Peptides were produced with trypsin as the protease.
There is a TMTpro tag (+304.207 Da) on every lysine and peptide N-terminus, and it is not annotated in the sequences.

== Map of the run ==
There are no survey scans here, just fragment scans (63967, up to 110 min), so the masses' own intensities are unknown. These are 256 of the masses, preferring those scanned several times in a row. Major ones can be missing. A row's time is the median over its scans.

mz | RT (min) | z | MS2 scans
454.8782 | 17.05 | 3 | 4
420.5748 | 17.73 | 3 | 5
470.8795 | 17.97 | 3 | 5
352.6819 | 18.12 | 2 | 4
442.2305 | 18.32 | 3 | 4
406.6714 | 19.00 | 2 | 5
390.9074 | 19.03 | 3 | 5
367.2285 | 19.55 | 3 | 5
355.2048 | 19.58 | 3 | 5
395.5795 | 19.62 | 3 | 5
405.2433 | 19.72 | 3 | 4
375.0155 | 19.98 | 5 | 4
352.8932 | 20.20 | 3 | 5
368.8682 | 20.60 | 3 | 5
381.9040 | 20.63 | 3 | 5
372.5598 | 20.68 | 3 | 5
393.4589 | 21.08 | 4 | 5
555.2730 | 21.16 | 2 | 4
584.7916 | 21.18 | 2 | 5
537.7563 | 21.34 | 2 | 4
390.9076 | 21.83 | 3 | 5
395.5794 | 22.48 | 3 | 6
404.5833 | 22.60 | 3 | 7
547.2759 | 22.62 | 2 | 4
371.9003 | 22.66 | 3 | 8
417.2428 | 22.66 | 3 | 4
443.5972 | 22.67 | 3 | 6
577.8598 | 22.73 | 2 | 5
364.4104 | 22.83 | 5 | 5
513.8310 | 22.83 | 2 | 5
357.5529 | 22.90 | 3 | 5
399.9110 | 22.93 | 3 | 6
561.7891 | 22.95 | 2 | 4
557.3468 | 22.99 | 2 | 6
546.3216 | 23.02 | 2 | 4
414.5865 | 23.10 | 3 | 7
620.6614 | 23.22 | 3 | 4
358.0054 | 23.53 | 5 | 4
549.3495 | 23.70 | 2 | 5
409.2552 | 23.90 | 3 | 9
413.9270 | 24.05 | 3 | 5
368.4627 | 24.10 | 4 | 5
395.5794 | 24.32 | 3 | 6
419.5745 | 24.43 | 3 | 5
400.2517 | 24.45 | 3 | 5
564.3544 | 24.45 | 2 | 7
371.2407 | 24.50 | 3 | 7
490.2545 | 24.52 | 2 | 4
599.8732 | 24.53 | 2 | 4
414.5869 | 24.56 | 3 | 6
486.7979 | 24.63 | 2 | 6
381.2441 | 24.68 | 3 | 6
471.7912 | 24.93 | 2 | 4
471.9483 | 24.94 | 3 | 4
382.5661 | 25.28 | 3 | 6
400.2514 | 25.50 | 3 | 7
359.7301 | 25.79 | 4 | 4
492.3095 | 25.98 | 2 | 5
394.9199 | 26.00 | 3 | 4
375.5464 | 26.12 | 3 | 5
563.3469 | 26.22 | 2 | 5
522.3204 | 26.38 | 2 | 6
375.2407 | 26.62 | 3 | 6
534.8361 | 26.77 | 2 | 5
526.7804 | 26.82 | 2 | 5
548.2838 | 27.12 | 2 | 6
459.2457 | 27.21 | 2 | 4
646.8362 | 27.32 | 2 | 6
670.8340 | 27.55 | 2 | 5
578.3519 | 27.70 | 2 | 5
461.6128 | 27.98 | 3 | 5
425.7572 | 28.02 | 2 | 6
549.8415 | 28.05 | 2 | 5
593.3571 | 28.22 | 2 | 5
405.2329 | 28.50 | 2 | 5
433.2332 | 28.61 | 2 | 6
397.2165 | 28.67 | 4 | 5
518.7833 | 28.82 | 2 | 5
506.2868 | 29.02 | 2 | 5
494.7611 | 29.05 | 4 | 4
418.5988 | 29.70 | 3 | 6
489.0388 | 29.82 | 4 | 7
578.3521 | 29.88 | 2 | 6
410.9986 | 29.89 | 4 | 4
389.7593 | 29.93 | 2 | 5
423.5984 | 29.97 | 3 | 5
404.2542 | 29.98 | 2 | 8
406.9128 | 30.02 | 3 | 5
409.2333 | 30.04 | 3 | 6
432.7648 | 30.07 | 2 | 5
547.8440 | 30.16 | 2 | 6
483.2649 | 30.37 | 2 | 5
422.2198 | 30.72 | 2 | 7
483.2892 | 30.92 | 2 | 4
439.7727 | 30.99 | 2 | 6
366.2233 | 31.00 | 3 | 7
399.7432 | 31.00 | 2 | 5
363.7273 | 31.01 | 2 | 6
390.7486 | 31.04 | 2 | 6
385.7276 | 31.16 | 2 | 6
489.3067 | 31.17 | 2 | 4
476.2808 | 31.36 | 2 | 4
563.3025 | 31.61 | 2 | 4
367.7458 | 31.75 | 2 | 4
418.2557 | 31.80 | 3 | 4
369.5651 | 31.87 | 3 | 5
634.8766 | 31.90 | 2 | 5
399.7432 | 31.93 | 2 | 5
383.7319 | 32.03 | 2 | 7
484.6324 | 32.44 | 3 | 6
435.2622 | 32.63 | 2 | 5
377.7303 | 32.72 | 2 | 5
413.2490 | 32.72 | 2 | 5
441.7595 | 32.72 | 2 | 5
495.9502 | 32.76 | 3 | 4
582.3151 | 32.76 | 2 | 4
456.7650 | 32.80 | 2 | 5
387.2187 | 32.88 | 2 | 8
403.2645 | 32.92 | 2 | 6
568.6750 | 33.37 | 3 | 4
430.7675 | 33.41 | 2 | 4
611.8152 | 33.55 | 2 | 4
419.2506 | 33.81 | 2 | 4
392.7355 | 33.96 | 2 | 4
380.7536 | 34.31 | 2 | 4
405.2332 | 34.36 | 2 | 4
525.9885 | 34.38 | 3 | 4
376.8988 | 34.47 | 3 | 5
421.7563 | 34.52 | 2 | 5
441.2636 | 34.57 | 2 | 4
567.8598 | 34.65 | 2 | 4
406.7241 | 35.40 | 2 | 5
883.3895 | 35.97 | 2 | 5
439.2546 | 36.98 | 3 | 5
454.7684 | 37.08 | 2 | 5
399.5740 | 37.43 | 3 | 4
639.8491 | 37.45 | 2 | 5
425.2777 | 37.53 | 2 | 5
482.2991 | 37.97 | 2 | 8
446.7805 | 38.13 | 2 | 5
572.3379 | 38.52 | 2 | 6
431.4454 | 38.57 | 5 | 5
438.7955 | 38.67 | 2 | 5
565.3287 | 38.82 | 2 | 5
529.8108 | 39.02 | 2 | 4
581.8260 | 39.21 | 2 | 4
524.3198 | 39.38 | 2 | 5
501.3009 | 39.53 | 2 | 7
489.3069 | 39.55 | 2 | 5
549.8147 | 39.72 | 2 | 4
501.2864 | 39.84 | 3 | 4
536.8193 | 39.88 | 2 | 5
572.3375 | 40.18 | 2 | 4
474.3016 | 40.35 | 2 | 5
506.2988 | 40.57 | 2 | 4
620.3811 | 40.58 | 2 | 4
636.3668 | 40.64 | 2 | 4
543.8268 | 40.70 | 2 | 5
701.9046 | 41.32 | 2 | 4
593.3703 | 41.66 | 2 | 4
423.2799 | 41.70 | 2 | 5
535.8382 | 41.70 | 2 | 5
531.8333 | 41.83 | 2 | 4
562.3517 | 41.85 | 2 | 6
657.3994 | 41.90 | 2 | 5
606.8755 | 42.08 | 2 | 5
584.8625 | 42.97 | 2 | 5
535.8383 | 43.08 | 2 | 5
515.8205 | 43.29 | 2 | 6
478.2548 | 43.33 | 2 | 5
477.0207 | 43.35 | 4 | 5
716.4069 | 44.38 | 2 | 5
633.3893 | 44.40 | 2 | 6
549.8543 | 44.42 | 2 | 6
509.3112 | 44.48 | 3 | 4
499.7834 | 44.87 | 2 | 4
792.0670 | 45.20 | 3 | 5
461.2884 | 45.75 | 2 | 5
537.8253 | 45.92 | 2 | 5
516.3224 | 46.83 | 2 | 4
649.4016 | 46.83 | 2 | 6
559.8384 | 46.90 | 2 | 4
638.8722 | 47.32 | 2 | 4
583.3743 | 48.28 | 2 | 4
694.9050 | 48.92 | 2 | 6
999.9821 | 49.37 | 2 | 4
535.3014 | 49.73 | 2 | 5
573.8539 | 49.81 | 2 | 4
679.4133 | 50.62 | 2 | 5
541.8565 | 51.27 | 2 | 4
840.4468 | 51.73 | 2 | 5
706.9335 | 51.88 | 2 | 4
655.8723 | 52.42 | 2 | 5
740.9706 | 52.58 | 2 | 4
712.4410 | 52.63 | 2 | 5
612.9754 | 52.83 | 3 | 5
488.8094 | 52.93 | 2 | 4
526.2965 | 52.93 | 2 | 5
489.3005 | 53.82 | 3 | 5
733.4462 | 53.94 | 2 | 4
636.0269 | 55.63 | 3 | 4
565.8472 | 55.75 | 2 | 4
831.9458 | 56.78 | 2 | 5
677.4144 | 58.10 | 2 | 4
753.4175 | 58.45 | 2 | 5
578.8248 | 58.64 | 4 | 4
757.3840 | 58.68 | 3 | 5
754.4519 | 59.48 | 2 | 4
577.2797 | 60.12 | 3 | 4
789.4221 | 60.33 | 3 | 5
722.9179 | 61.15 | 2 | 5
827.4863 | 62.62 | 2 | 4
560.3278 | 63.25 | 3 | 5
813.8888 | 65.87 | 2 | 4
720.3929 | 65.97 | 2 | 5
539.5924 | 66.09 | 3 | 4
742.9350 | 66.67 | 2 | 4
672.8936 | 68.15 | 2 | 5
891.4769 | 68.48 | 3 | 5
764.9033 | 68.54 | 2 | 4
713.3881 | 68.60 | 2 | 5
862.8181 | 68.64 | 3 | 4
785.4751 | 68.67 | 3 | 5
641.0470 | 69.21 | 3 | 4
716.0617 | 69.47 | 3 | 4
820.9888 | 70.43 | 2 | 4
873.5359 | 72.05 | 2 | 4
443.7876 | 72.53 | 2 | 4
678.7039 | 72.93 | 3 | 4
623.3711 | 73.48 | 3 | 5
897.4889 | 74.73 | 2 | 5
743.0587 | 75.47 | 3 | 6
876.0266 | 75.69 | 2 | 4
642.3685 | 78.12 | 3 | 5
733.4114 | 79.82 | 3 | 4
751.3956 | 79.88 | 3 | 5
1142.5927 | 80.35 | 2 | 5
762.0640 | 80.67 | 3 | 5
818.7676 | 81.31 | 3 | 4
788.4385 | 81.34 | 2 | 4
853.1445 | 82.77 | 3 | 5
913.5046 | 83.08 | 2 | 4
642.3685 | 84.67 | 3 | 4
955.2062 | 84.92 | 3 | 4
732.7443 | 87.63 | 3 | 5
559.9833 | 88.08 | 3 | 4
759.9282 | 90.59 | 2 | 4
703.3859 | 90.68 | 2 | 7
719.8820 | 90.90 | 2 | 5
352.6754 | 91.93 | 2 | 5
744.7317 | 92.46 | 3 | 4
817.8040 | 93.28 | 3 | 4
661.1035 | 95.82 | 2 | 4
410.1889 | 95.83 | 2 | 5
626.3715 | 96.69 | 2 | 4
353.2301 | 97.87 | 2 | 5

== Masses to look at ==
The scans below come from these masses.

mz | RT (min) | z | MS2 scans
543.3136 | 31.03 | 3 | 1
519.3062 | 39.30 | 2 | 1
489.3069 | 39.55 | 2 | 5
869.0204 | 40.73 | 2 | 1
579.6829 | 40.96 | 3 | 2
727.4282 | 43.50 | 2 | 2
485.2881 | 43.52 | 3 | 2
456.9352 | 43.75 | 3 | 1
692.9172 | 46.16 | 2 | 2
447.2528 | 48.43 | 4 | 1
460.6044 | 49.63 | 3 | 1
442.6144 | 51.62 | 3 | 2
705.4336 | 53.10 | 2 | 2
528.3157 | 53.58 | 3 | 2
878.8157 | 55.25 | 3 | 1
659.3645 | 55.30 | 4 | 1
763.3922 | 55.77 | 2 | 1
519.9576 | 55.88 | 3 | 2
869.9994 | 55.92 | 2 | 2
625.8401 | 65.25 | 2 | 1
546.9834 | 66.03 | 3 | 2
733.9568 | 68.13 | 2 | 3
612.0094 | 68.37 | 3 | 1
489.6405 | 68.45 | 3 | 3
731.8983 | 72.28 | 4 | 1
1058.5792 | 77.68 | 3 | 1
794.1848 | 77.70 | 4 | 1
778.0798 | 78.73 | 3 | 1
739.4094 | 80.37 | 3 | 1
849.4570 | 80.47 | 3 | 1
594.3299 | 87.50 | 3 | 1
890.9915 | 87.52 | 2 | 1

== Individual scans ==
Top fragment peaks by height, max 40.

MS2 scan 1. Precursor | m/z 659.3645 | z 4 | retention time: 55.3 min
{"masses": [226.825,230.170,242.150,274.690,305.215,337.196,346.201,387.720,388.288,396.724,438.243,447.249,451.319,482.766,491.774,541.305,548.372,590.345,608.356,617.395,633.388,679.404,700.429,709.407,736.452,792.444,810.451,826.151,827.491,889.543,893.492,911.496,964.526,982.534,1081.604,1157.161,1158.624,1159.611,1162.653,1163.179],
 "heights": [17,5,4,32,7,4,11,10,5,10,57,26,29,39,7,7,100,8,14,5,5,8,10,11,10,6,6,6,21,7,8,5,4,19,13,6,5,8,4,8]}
Best hit: TTTTTTAVLQGTSTTESTPK
Conf.: probable
Fragment annotation: y1+ 451.319, y2+ 548.372, y2++ 274.690, y4+ 736.452, b3+ 608.356, b4+ 709.407, b5+ 810.451, b6+ 911.496, b7+ 982.534, b8+ 1081.604, b3-H2O+ 590.345, b5-H2O+ 792.444, b6-H2O+ 893.492, b7-H2O+ 964.526, int(LQ) 242.150, cleaved tag 305.215

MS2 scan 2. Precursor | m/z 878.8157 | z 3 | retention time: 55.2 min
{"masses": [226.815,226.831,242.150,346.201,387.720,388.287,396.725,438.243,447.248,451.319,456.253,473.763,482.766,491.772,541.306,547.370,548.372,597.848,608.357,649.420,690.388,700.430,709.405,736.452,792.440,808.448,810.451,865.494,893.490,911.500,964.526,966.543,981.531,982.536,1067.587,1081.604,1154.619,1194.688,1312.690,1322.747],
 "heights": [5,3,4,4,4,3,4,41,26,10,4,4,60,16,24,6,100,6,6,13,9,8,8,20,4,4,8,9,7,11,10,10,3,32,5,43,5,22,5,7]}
The same neutral mass as scan 1, at another charge and at about the same time. The peaks in common include that scan's b4+, b5+, b6+, b7+, b8+, y1+, y2+ and y4+.
Best hit: TTTTTTAVLQGTSTTESTPK
Conf.: secure
Fragment annotation: y1+ 451.319, y2+ 548.372, y3+ 649.420, y4+ 736.452, y5+ 865.494, y6+ 966.543, y7+ 1067.587, y8+ 1154.619, y10+ 1312.690, b3+ 608.357, b4+ 709.405, b5+ 810.451, b6+ 911.500, b7+ 982.536, b8+ 1081.604, b9+ 1194.688, b10+ 1322.747, b5-H2O+ 792.440, b6-H2O+ 893.490, b7-H2O+ 964.526, int(LQ) 242.150

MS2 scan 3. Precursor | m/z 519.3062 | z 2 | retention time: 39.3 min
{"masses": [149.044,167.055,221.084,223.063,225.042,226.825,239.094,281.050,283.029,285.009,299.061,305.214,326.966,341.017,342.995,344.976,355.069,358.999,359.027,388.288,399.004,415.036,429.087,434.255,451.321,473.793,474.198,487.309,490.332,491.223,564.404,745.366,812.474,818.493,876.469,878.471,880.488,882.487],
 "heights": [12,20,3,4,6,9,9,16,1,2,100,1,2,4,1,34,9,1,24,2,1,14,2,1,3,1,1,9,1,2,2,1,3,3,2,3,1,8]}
Best hit: unknown

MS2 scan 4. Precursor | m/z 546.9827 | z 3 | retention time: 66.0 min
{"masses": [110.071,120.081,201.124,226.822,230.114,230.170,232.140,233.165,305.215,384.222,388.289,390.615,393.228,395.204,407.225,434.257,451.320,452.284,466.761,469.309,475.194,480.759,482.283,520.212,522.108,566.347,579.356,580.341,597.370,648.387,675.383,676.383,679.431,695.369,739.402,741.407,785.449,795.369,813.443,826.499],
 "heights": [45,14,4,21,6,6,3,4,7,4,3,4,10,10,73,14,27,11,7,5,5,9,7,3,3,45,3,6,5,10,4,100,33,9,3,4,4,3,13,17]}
Best hit: ELEHFIDK
Conf.: secure
Fragment annotation: y1+ 451.320, y2+ 566.347, y3+ 679.431, y4+ 826.499, y5++ 482.283, b1+ 434.257, b3+ 676.383, b4+ 813.443, b4++ 407.225, b5++ 480.759, a3+ 648.387, a4+ 785.449, immonium H 110.071, immonium F 120.081, cleaved tag 305.215

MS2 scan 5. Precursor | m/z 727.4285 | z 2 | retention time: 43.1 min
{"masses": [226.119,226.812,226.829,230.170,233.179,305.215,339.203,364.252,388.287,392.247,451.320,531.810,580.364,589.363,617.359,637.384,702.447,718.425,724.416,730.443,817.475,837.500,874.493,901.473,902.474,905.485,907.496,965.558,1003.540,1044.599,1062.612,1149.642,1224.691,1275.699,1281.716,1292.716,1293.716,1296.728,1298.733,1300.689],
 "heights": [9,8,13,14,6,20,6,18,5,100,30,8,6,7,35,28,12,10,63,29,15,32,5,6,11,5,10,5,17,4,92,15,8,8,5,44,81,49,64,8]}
Best hit: SPQISGEK
Conf.: secure
Fragment annotation: y1+ 451.320, y2+ 580.364, y3+ 637.384, y4+ 724.416, y5+ 837.500, y6+ 965.558, y7+ 1062.612, y7++ 531.810, b1+ 392.247, b3+ 617.359, b4+ 730.443, b5+ 817.475, b6+ 874.493, b7+ 1003.540, y7-H2O+ 1044.599, a1+ 364.252, a3+ 589.363, a4+ 702.447, prec-H2O++ 718.425, int(PQ) 226.119, int(PQI) 339.203, cleaved tag 305.215

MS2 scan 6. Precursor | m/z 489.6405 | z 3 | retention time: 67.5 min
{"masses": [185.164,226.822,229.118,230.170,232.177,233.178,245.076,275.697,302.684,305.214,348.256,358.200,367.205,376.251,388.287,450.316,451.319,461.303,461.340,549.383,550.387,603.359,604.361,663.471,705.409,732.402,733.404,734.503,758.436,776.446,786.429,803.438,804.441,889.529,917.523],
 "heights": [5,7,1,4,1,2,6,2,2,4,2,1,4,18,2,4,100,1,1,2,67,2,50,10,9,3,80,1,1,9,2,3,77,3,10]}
Best hit: ALDEALVK
Conf.: secure
Fragment annotation: y1+ 451.319, y2+ 550.387, y2++ 275.697, y3+ 663.471, y4+ 734.503, b1+ 376.251, b3+ 604.361, b4+ 733.404, b5+ 804.441, b6+ 917.523, b5-H2O+ 786.429, a1+ 348.256, a2+ 461.340, a4+ 705.409, a5+ 776.446, a6+ 889.529, int(LD) 229.118, int(DE) 245.076, cleaved tag 305.214

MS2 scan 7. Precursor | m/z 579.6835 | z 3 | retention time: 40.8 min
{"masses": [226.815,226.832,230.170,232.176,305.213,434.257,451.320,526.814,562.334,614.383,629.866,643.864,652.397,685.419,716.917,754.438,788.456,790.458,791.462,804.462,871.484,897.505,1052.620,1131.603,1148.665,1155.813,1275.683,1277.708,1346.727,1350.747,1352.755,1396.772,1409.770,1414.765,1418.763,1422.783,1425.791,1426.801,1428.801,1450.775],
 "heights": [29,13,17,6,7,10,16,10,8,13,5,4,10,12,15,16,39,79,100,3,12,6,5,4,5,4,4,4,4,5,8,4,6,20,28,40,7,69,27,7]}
Best hit: EKGEAYK
Conf.: probable
Fragment annotation: y1+ 451.320, y2+ 614.383, y3+ 685.419, y5+ 871.484, y6++ 652.397, b1+ 434.257, b4+ 1052.620, b4++ 526.814, b5++ 562.334, b6++ 643.864, cleaved tag 305.213

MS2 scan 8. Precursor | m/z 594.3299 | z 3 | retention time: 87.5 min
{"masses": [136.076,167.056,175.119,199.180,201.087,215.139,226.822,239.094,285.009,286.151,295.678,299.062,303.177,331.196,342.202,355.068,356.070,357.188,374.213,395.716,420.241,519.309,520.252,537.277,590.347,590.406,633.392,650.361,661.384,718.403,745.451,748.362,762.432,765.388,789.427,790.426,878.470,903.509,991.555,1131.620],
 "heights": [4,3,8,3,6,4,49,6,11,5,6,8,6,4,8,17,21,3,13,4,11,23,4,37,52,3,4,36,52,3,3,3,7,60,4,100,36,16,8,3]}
Best hit: DVAAELLDIYAQR
Conf.: secure
Fragment annotation: y1+ 175.119, y2+ 303.177, y3+ 374.213, y4+ 537.277, y5+ 650.361, y6+ 765.388, y7+ 878.470, y8+ 991.555, b1+ 420.241, b2+ 519.309, b3+ 590.347, b4+ 661.384, b5+ 790.426, b6+ 903.509, b8+ 1131.620, y2-NH3+ 286.151, y3-NH3+ 357.188, y4-NH3+ 520.252, y6-NH3+ 748.362, a4+ 633.392, a5+ 762.432, int(AE) 201.087, int(LLD) 342.202, immonium Y 136.076

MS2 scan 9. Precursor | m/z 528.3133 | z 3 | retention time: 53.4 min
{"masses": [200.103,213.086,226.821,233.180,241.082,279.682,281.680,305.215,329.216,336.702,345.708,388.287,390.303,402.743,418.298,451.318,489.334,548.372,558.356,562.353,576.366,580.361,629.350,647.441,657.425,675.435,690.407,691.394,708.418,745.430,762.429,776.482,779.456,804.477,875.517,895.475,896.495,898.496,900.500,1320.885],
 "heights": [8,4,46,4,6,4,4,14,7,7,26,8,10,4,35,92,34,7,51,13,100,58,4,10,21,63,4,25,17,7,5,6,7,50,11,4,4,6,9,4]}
Best hit: IASVEAQEK
Conf.: secure
Fragment annotation: y1+ 451.318, y2+ 580.361, y3+ 708.418, y4+ 779.456, b1+ 418.298, b2+ 489.334, b3+ 576.366, b4+ 675.435, b5+ 804.477, b6+ 875.517, y2-H2O+ 562.353, y2-H2O++ 281.680, y3-H2O+ 690.407, y3-NH3+ 691.394, y3-H2O++ 345.708, y4-NH3+ 762.429, b3-H2O+ 558.356, b4-H2O+ 657.425, a1+ 390.303, a3+ 548.372, a4+ 647.441, a5+ 776.482, int(AQ) 200.103, cleaved tag 305.215

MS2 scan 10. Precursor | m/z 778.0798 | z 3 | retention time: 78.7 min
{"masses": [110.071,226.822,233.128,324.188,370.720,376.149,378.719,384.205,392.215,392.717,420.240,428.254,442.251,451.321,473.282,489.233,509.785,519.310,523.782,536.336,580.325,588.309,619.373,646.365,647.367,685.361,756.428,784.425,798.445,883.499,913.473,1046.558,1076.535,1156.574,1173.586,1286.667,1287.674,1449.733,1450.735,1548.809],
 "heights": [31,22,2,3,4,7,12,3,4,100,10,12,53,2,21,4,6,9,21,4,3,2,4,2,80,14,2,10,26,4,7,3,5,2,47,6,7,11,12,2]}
Best hit: DVQHVYLPYDLPDALNR
Conf.: secure
Fragment annotation: y4+ 473.282, y5+ 588.309, y6+ 685.361, y7+ 798.445, y8+ 913.473, y9+ 1076.535, y10+ 1173.586, y11+ 1286.667, y12+ 1449.733, y13+ 1548.809, b1+ 420.240, b2+ 519.310, b3+ 647.367, b4+ 784.425, b4++ 392.717, b5+ 883.499, b5++ 442.251, b6+ 1046.558, b6++ 523.782, b7++ 580.325, b4-NH3++ 384.205, a3+ 619.373, a4+ 756.428, int(PYD) 376.149, int(LPYD) 489.233, immonium H 110.071, y11+ isotope 1287.674, y12+ isotope 1450.735

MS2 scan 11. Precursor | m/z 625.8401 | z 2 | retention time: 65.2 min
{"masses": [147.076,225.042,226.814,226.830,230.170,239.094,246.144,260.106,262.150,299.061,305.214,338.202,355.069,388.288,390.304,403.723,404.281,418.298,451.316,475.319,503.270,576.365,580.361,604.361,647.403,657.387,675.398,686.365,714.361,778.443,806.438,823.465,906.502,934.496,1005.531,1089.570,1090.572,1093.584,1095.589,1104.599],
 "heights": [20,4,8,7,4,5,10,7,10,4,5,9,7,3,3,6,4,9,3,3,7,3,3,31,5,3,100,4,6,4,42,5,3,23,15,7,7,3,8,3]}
Best hit: LGEAMQAVQ
Conf.: secure
Fragment annotation: y1+ 147.076, y2+ 246.144, b1+ 418.298, b2+ 475.319, b3+ 604.361, b4+ 675.398, b5+ 806.438, b6+ 934.496, b7+ 1005.531, b8+ 1104.599, b4-H2O+ 657.387, a1+ 390.304, a3+ 576.365, a4+ 647.403, a5+ 778.443, a6+ 906.502, int(MQ) 260.106, cleaved tag 305.214

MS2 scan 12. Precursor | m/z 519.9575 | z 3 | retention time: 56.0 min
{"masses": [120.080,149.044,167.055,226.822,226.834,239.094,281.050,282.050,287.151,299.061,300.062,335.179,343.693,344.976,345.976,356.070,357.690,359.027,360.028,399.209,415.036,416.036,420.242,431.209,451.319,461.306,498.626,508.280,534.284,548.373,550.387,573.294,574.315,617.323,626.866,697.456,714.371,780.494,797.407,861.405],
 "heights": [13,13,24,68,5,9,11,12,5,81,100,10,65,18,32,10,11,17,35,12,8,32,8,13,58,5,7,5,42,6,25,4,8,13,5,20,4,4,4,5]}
Best hit: DNT[-18.0106]PM[+15.9949]FVK
Conf.: probable
Fragment annotation: y1+ 451.319, y2+ 550.387, y3+ 697.456, b1+ 420.242, b2+ 534.284, b3+ 617.323, b4+ 714.371, b5+ 861.405, y4-CH4SO+ 780.494, b5-CH4SO+ 797.407, prec-CH4SO+++ 498.626, immonium F 120.080

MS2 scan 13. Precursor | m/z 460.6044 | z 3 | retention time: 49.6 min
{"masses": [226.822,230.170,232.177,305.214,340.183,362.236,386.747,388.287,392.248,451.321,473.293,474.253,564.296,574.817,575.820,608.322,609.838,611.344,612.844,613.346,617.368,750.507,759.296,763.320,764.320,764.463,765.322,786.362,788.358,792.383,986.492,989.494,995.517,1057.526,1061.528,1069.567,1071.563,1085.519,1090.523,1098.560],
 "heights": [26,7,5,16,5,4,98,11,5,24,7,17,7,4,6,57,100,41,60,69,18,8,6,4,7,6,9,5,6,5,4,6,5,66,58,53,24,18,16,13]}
Best hit: not identified

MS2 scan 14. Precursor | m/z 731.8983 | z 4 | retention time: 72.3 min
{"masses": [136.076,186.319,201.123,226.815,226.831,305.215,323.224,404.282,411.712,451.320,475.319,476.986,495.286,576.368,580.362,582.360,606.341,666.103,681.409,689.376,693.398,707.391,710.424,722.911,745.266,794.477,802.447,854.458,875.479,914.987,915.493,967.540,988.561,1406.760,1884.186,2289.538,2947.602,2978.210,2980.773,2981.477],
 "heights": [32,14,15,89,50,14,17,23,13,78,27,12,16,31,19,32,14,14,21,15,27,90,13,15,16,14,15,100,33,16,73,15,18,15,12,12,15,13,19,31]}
Best hit: no peptide assigned

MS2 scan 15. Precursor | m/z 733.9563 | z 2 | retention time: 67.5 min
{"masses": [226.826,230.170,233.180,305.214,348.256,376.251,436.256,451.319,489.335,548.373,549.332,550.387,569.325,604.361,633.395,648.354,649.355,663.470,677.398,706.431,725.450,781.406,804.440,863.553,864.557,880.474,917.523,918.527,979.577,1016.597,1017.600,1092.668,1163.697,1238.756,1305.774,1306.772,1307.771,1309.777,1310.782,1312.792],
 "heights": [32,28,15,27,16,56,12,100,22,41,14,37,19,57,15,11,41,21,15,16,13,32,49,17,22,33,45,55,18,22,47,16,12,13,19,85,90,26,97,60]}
The same neutral mass as scan 6, in a different charge state and at about the same time. The peaks in common include that scan's b1+, b3+, b5+, b6+, y1+, y2+ and y3+.
Best hit: ALDEALVK
Conf.: secure
Fragment annotation: y1+ 451.319, y2+ 550.387, y3+ 663.470, y5+ 863.553, b1+ 376.251, b2+ 489.335, b3+ 604.361, b5+ 804.440, b6+ 917.523, b7+ 1016.597, a1+ 348.256, prec-NH3++ 725.450, cleaved tag 305.214

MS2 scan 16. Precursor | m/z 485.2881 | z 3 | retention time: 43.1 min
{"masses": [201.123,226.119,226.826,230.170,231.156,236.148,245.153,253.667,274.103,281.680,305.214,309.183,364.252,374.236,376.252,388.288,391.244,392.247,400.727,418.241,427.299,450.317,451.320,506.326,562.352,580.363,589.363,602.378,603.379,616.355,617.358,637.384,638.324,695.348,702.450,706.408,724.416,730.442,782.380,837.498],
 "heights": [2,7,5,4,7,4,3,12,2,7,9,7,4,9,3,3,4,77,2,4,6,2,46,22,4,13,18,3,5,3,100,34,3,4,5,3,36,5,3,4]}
The same neutral mass as scan 5, in a different charge state and at about the same time. Recurring here: scan 5's b1+, b3+, b4+, y1+, y2+, y3+, y4+ and y5+.
Best hit: SPQISGEK
Conf.: secure
Fragment annotation: y1+ 451.320, y2+ 580.363, y3+ 637.384, y4+ 724.416, y5+ 837.498, b1+ 392.247, b3+ 617.358, b4+ 730.442, y2-H2O+ 562.352, y2-H2O++ 281.680, y4-H2O+ 706.408, a1+ 364.252, a3+ 589.363, a4+ 702.450, int(IS) 201.123, int(PQ) 226.119, int(SGE) 274.103, cleaved tag 305.214
Probable second peptide in the scan: ALGGASGGYTAAR, 3+, precursor 485.93. Ions: y4+ 418.241, b4+ 603.379, y6+ 638.324, y7+ 695.348, y8+ 782.380

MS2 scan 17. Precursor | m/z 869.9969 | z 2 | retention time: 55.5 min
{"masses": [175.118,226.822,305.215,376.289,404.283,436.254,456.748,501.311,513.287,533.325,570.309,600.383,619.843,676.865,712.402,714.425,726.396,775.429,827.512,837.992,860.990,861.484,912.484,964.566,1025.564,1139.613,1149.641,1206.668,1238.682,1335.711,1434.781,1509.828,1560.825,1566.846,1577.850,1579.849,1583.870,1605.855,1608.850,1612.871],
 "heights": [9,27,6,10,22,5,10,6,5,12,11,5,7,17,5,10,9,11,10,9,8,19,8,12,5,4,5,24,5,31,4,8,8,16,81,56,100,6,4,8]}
Best hit: VEGGQHLNVNVLR
Conf.: secure
Fragment annotation: y1+ 175.118, y4+ 501.311, y5+ 600.383, y6+ 714.425, y7+ 827.512, y8+ 964.566, y10+ 1149.641, y11+ 1206.668, y12+ 1335.711, b1+ 404.283, b2+ 533.325, b5+ 775.429, b6+ 912.484, b6++ 456.748, b7+ 1025.564, b7++ 513.287, b8+ 1139.613, b8++ 570.309, b9+ 1238.682, b9++ 619.843, b10++ 676.865, b11++ 726.396, a1+ 376.289, prec-H2O++ 860.990, prec-NH3++ 861.484, cleaved tag 305.215

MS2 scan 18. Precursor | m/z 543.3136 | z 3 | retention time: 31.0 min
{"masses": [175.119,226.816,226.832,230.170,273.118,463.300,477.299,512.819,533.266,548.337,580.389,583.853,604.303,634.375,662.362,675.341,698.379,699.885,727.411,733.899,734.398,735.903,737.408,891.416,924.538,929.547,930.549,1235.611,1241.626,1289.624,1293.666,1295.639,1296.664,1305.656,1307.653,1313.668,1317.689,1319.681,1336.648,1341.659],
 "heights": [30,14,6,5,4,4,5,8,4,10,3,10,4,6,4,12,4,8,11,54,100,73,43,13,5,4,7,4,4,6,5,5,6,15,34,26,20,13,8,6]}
Best hit: KSEAAATADR
Conf.: secure
Fragment annotation: y1+ 175.119, y5+ 533.266, y6+ 604.303, y7+ 675.341, y9+ 891.416, b3++ 477.299, b4++ 512.819, b5++ 548.337, b6++ 583.853, b7++ 634.375, b9++ 727.411, y2-NH3+ 273.118

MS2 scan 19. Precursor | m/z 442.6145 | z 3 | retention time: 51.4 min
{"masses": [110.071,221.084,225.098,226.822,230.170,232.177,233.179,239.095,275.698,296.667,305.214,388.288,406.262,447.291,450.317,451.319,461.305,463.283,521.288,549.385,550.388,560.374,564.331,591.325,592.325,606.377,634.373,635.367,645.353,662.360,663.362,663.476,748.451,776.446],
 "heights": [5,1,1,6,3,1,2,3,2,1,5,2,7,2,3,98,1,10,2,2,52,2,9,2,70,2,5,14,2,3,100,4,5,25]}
Best hit: TGEALVK
Conf.: probable
Fragment annotation: y1+ 451.319, y2+ 550.388, y2++ 275.698, y3+ 663.476, b1+ 406.262, b2+ 463.283, b3+ 592.325, b4+ 663.362, b5+ 776.446, b4-H2O+ 645.353, a3+ 564.331, a4+ 635.367, a5+ 748.451, cleaved tag 305.214

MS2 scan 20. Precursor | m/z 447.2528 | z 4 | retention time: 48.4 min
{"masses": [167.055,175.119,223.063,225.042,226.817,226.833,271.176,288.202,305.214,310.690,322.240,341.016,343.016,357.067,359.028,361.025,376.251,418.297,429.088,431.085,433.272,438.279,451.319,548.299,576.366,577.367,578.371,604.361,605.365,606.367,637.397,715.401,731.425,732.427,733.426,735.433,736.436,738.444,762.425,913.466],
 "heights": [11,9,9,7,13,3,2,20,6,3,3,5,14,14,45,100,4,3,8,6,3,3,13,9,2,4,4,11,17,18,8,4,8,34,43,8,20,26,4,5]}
Best hit: QDLDHHVWK
Conf.: probable
Fragment annotation: y1+ 451.319, y2+ 637.397, b1+ 433.272, b2+ 548.299, b5+ 913.466, y2-NH3++ 310.690, cleaved tag 305.214

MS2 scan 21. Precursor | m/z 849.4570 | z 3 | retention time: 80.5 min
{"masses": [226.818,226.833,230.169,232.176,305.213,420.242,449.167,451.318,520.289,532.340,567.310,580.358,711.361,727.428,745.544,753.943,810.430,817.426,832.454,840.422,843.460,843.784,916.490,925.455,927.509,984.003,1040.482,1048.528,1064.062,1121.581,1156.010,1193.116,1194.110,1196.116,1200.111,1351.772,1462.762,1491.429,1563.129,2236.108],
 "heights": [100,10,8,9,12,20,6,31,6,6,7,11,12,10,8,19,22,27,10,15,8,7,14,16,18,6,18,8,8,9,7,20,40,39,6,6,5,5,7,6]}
Best hit: DFGSVDN[+0.9840]FKAEFEK
Conf.: secure
Fragment annotation: y1+ 451.318, y2+ 580.358, y3+ 727.428, y5+ 927.509, y7++ 753.943, y13++ 1064.062, b1+ 420.242, b2+ 567.310, b4+ 711.361, b5+ 810.430, b6+ 925.455, b7+ 1040.482, b12++ 984.003, b13++ 1048.528, prec-H2O+++ 843.460, prec-NH3+++ 843.784, cleaved tag 305.213

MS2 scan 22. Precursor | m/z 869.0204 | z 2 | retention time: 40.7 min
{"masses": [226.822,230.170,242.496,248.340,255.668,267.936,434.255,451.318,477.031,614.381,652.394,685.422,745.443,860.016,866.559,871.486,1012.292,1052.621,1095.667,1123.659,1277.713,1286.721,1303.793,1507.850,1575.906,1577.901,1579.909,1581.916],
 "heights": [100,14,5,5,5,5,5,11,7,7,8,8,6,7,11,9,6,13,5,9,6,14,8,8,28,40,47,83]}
Same neutral mass as scan 7, in a different charge state and at about the same time. The peaks in common include that scan's b1+, b4+, y1+, y2+, y3+, y5+ and y6++.
Best hit: EKGEAYK
Conf.: secure
Fragment annotation: y1+ 451.318, y2+ 614.381, y3+ 685.422, y5+ 871.486, y6+ 1303.793, y6++ 652.394, b1+ 434.255, b2+ 866.559, b4+ 1052.621, b5+ 1123.659, b6+ 1286.721, a5+ 1095.667, prec-H2O++ 860.016

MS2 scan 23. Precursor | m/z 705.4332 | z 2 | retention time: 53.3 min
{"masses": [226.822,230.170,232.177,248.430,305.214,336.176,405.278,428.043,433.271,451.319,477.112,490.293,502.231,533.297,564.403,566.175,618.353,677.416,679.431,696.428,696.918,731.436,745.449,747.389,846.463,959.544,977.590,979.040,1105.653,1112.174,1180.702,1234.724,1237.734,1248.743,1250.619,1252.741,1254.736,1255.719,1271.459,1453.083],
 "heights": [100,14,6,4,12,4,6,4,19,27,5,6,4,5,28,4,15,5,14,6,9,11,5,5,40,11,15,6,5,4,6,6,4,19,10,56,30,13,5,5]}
Best hit: QGQIDLK
Conf.: secure
Fragment annotation: y1+ 451.319, y2+ 564.403, y3+ 679.431, y6+ 977.590, b1+ 433.271, b2+ 490.293, b3+ 618.353, b4+ 731.436, b5+ 846.463, b6+ 959.544, a1+ 405.278, prec-H2O++ 696.428, prec-NH3++ 696.918, cleaved tag 305.214

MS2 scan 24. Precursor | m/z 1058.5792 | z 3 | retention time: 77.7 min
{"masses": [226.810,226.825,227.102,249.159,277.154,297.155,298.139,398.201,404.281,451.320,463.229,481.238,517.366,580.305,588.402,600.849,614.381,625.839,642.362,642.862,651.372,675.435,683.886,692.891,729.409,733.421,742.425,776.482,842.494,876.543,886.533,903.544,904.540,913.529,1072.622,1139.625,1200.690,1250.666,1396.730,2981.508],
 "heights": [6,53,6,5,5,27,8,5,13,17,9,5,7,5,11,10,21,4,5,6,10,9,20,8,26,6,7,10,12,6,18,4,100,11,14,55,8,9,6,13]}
Best hit: VIASTQPAQTTVYLEQPEAIDYK
Conf.: secure
Fragment annotation: y1+ 451.320, y2+ 614.381, y3+ 729.409, y4+ 842.494, y5+ 913.529, y7+ 1139.625, y9+ 1396.730, b1+ 404.281, b2+ 517.366, b3+ 588.402, b4+ 675.435, b5+ 776.482, b6+ 904.540, b8+ 1072.622, b9+ 1200.690, y8-NH3+ 1250.666, b6-H2O+ 886.533, a6+ 876.543, int(PE) 227.102, int(YL-CO) 249.159, int(YL) 277.154, int(QPA) 297.155, int(PEA) 298.139, int(TQPA) 398.201

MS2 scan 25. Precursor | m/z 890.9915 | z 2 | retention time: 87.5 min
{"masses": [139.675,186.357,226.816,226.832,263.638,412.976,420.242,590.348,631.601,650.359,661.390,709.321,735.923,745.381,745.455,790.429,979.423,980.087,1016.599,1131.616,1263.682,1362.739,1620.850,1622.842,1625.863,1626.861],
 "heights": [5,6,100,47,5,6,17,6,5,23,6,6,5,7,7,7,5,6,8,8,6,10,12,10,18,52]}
Same neutral mass as scan 8, at another charge and at about the same time. Shared peaks include that scan's b1+, b3+, b4+, b5+, b8+ and y5+.
Best hit: DVAAELLDIYAQR
Conf.: secure
Fragment annotation: y5+ 650.359, b1+ 420.242, b3+ 590.348, b4+ 661.390, b5+ 790.429, b7+ 1016.599, b8+ 1131.616

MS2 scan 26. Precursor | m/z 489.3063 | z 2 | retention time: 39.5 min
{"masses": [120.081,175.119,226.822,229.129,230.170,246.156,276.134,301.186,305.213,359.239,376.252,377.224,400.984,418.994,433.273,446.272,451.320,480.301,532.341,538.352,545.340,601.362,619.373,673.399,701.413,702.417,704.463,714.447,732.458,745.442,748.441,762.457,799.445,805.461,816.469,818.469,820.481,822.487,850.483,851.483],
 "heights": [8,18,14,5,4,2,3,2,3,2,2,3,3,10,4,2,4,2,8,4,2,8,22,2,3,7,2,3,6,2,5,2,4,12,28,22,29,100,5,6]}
Best hit: GAVSIAR
Conf.: secure
Fragment annotation: y1+ 175.119, y2+ 246.156, y3+ 359.239, y4+ 446.272, y5+ 545.340, b2+ 433.273, b3+ 532.341, b4+ 619.373, b5+ 732.458, y2-NH3+ 229.129, b4-H2O+ 601.362, b5-H2O+ 714.447, a5+ 704.463, prec-H2O++ 480.301, cleaved tag 305.213

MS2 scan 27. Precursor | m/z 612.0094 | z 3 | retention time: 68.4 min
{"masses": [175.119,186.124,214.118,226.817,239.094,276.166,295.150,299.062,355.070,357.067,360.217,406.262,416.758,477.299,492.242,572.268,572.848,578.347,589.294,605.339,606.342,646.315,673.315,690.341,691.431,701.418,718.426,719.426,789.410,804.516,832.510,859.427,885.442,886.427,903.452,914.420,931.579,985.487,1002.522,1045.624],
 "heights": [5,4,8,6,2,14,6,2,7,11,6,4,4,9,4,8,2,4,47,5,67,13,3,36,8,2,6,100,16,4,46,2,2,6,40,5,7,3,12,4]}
Best hit: TAELLVNVTPSETR
Conf.: probable
Fragment annotation: y1+ 175.119, y2+ 276.166, y4+ 492.242, y5+ 589.294, y5++ 295.150, y6+ 690.341, y7+ 789.410, y8+ 903.452, y9+ 1002.522, b1+ 406.262, b2+ 477.299, b3+ 606.342, b4+ 719.426, b5+ 832.510, b6+ 931.579, b7+ 1045.624, y5-NH3+ 572.268, y6-NH3+ 673.315, y8-H2O+ 885.442, y8-NH3+ 886.427, y9-NH3+ 985.487, b4-H2O+ 701.418, a3+ 578.347, a4+ 691.431, a5+ 804.516, int(VN-CO) 186.124, int(VN) 214.118

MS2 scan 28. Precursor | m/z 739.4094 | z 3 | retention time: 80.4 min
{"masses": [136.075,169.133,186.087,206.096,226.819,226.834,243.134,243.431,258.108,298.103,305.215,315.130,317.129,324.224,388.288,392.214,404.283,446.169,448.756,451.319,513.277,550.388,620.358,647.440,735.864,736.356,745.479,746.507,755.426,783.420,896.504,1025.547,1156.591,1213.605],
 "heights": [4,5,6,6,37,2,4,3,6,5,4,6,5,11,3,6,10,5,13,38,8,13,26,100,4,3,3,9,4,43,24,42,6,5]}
Best hit: VTDYLQ[+0.9840]MGQEVPVK
Conf.: secure
Fragment annotation: y1+ 451.319, y2+ 550.388, y3+ 647.440, y3++ 324.224, y4+ 746.507, b1+ 404.283, b3+ 620.358, b4+ 783.420, b5+ 896.504, b6+ 1025.547, b7+ 1156.591, b8+ 1213.605, a4+ 755.426, int(GQ) 186.087, int(LQ[+0.9840]) 243.134, int(QE) 258.108, int(GQE) 315.130, int(MGQ) 317.129, int(Q[+0.9840]MGQ) 446.169, immonium Y 136.075, cleaved tag 305.215

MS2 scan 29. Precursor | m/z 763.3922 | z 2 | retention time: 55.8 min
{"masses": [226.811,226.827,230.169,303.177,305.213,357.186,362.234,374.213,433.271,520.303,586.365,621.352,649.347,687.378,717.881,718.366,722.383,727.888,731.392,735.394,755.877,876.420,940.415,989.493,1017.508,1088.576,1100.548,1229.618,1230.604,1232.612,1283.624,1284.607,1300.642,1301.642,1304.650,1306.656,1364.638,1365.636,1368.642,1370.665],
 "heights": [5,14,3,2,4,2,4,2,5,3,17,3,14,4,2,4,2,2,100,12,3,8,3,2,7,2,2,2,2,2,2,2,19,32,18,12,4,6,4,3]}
Best hit: GM[+15.9949]GGAMDLVAGAR
Conf.: probable
Fragment annotation: y3+ 303.177, y4+ 374.213, y6+ 586.365, y11+ 1017.508, b1+ 362.234, b7+ 940.415, y4-NH3+ 357.186, y12-CH4SO+ 1100.548, b7-CH4SO+ 876.420, b9-CH4SO+ 1088.576, prec-CH4SO++ 731.392, cleaved tag 305.213

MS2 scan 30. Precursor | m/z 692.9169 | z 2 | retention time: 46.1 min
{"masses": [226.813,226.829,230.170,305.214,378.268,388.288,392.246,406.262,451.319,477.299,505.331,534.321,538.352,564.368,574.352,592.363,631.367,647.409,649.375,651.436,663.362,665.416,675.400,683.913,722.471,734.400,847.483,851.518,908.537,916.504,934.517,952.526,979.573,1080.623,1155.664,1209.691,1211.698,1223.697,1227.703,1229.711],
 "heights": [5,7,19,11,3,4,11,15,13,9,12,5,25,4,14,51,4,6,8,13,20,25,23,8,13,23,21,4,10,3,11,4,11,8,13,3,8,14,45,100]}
Best hit: TAGEALSK
Conf.: secure
Fragment annotation: y1+ 451.319, y2+ 538.352, y3+ 651.436, y4+ 722.471, y5+ 851.518, y6+ 908.537, y7+ 979.573, b1+ 406.262, b2+ 477.299, b3+ 534.321, b4+ 663.362, b5+ 734.400, b6+ 847.483, b7+ 934.517, b7-H2O+ 916.504, a1+ 378.268, prec-H2O++ 683.913, cleaved tag 305.214

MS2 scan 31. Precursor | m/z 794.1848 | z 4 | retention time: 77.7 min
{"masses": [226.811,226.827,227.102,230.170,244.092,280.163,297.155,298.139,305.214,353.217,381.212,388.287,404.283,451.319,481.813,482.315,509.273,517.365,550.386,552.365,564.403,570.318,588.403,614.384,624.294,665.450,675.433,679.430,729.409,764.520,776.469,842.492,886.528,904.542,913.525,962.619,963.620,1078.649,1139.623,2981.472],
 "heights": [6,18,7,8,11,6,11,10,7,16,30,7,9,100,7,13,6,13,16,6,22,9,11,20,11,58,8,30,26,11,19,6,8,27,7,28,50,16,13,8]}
Same neutral mass as scan 24, at another charge and at about the same time. Recurring here: scan 24's b4+, b6+, y1+, y2+, y3+, y4+, y5+ and y7+.
Best hit: VIASTQPAQTTVYLEQPEAIDYK
Conf.: secure
Fragment annotation: y1+ 451.319, y2+ 614.384, y3+ 729.409, y4+ 842.492, y5+ 913.525, y7+ 1139.623, y7++ 570.318, b1+ 404.283, b2+ 517.365, b3+ 588.403, b4+ 675.433, b6+ 904.542, b6-H2O+ 886.528, int(QPA) 297.155, int(PEA) 298.139, cleaved tag 305.214

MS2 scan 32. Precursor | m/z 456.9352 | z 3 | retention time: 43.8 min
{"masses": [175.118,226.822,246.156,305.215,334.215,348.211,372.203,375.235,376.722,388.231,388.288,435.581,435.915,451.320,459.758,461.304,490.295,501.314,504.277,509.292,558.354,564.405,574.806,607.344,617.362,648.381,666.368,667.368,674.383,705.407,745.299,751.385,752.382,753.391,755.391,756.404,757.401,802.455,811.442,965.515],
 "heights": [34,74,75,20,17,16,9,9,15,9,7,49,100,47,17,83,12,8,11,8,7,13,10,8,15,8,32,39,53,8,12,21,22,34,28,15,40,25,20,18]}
Best hit: VGPHGLETVR
Conf.: secure
Fragment annotation: y1+ 175.118, y3+ 375.235, y4+ 504.277, y5+ 617.362, y6+ 674.383, y7+ 811.442, y9+ 965.515, b2+ 461.304, b3+ 558.354, b4++ 348.211, b5++ 376.722, cleaved tag 305.215

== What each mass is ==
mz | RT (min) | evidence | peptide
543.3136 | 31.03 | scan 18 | KSEAAATADR
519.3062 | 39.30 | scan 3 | no label
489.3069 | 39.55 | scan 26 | GAVSIAR
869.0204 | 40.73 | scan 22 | EKGEAYK
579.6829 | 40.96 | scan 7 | EKGEAYK
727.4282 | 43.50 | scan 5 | SPQISGEK
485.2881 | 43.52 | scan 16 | SPQISGEK
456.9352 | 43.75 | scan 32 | VGPHGLETVR
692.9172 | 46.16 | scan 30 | TAGEALSK
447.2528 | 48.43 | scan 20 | QDLDHHVWK
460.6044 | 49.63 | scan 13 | no label
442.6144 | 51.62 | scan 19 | TGEALVK
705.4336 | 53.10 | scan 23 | QGQIDLK
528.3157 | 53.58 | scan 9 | IASVEAQEK
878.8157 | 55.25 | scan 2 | TTTTTTAVLQGTSTTESTPK
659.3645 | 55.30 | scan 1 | TTTTTTAVLQGTSTTESTPK
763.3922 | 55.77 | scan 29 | GM[+15.9949]GGAMDLVAGAR
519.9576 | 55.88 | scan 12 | DNT[-18.0106]PM[+15.9949]FVK
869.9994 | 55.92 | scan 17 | VEGGQHLNVNVLR
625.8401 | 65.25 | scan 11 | LGEAMQAVQ
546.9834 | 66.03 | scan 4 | ELEHFIDK
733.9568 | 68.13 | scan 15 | ALDEALVK
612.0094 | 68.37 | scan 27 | TAELLVNVTPSETR
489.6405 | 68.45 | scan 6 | ALDEALVK
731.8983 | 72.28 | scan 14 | no label
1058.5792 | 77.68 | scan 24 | VIASTQPAQTTVYLEQPEAIDYK
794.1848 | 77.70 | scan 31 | VIASTQPAQTTVYLEQPEAIDYK
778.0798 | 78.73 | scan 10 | DVQHVYLPYDLPDALNR
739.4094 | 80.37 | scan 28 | VTDYLQ[+0.9840]MGQEVPVK
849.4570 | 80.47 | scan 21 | DFGSVDN[+0.9840]FKAEFEK
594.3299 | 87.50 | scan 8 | DVAAELLDIYAQR
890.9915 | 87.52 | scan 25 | DVAAELLDIYAQR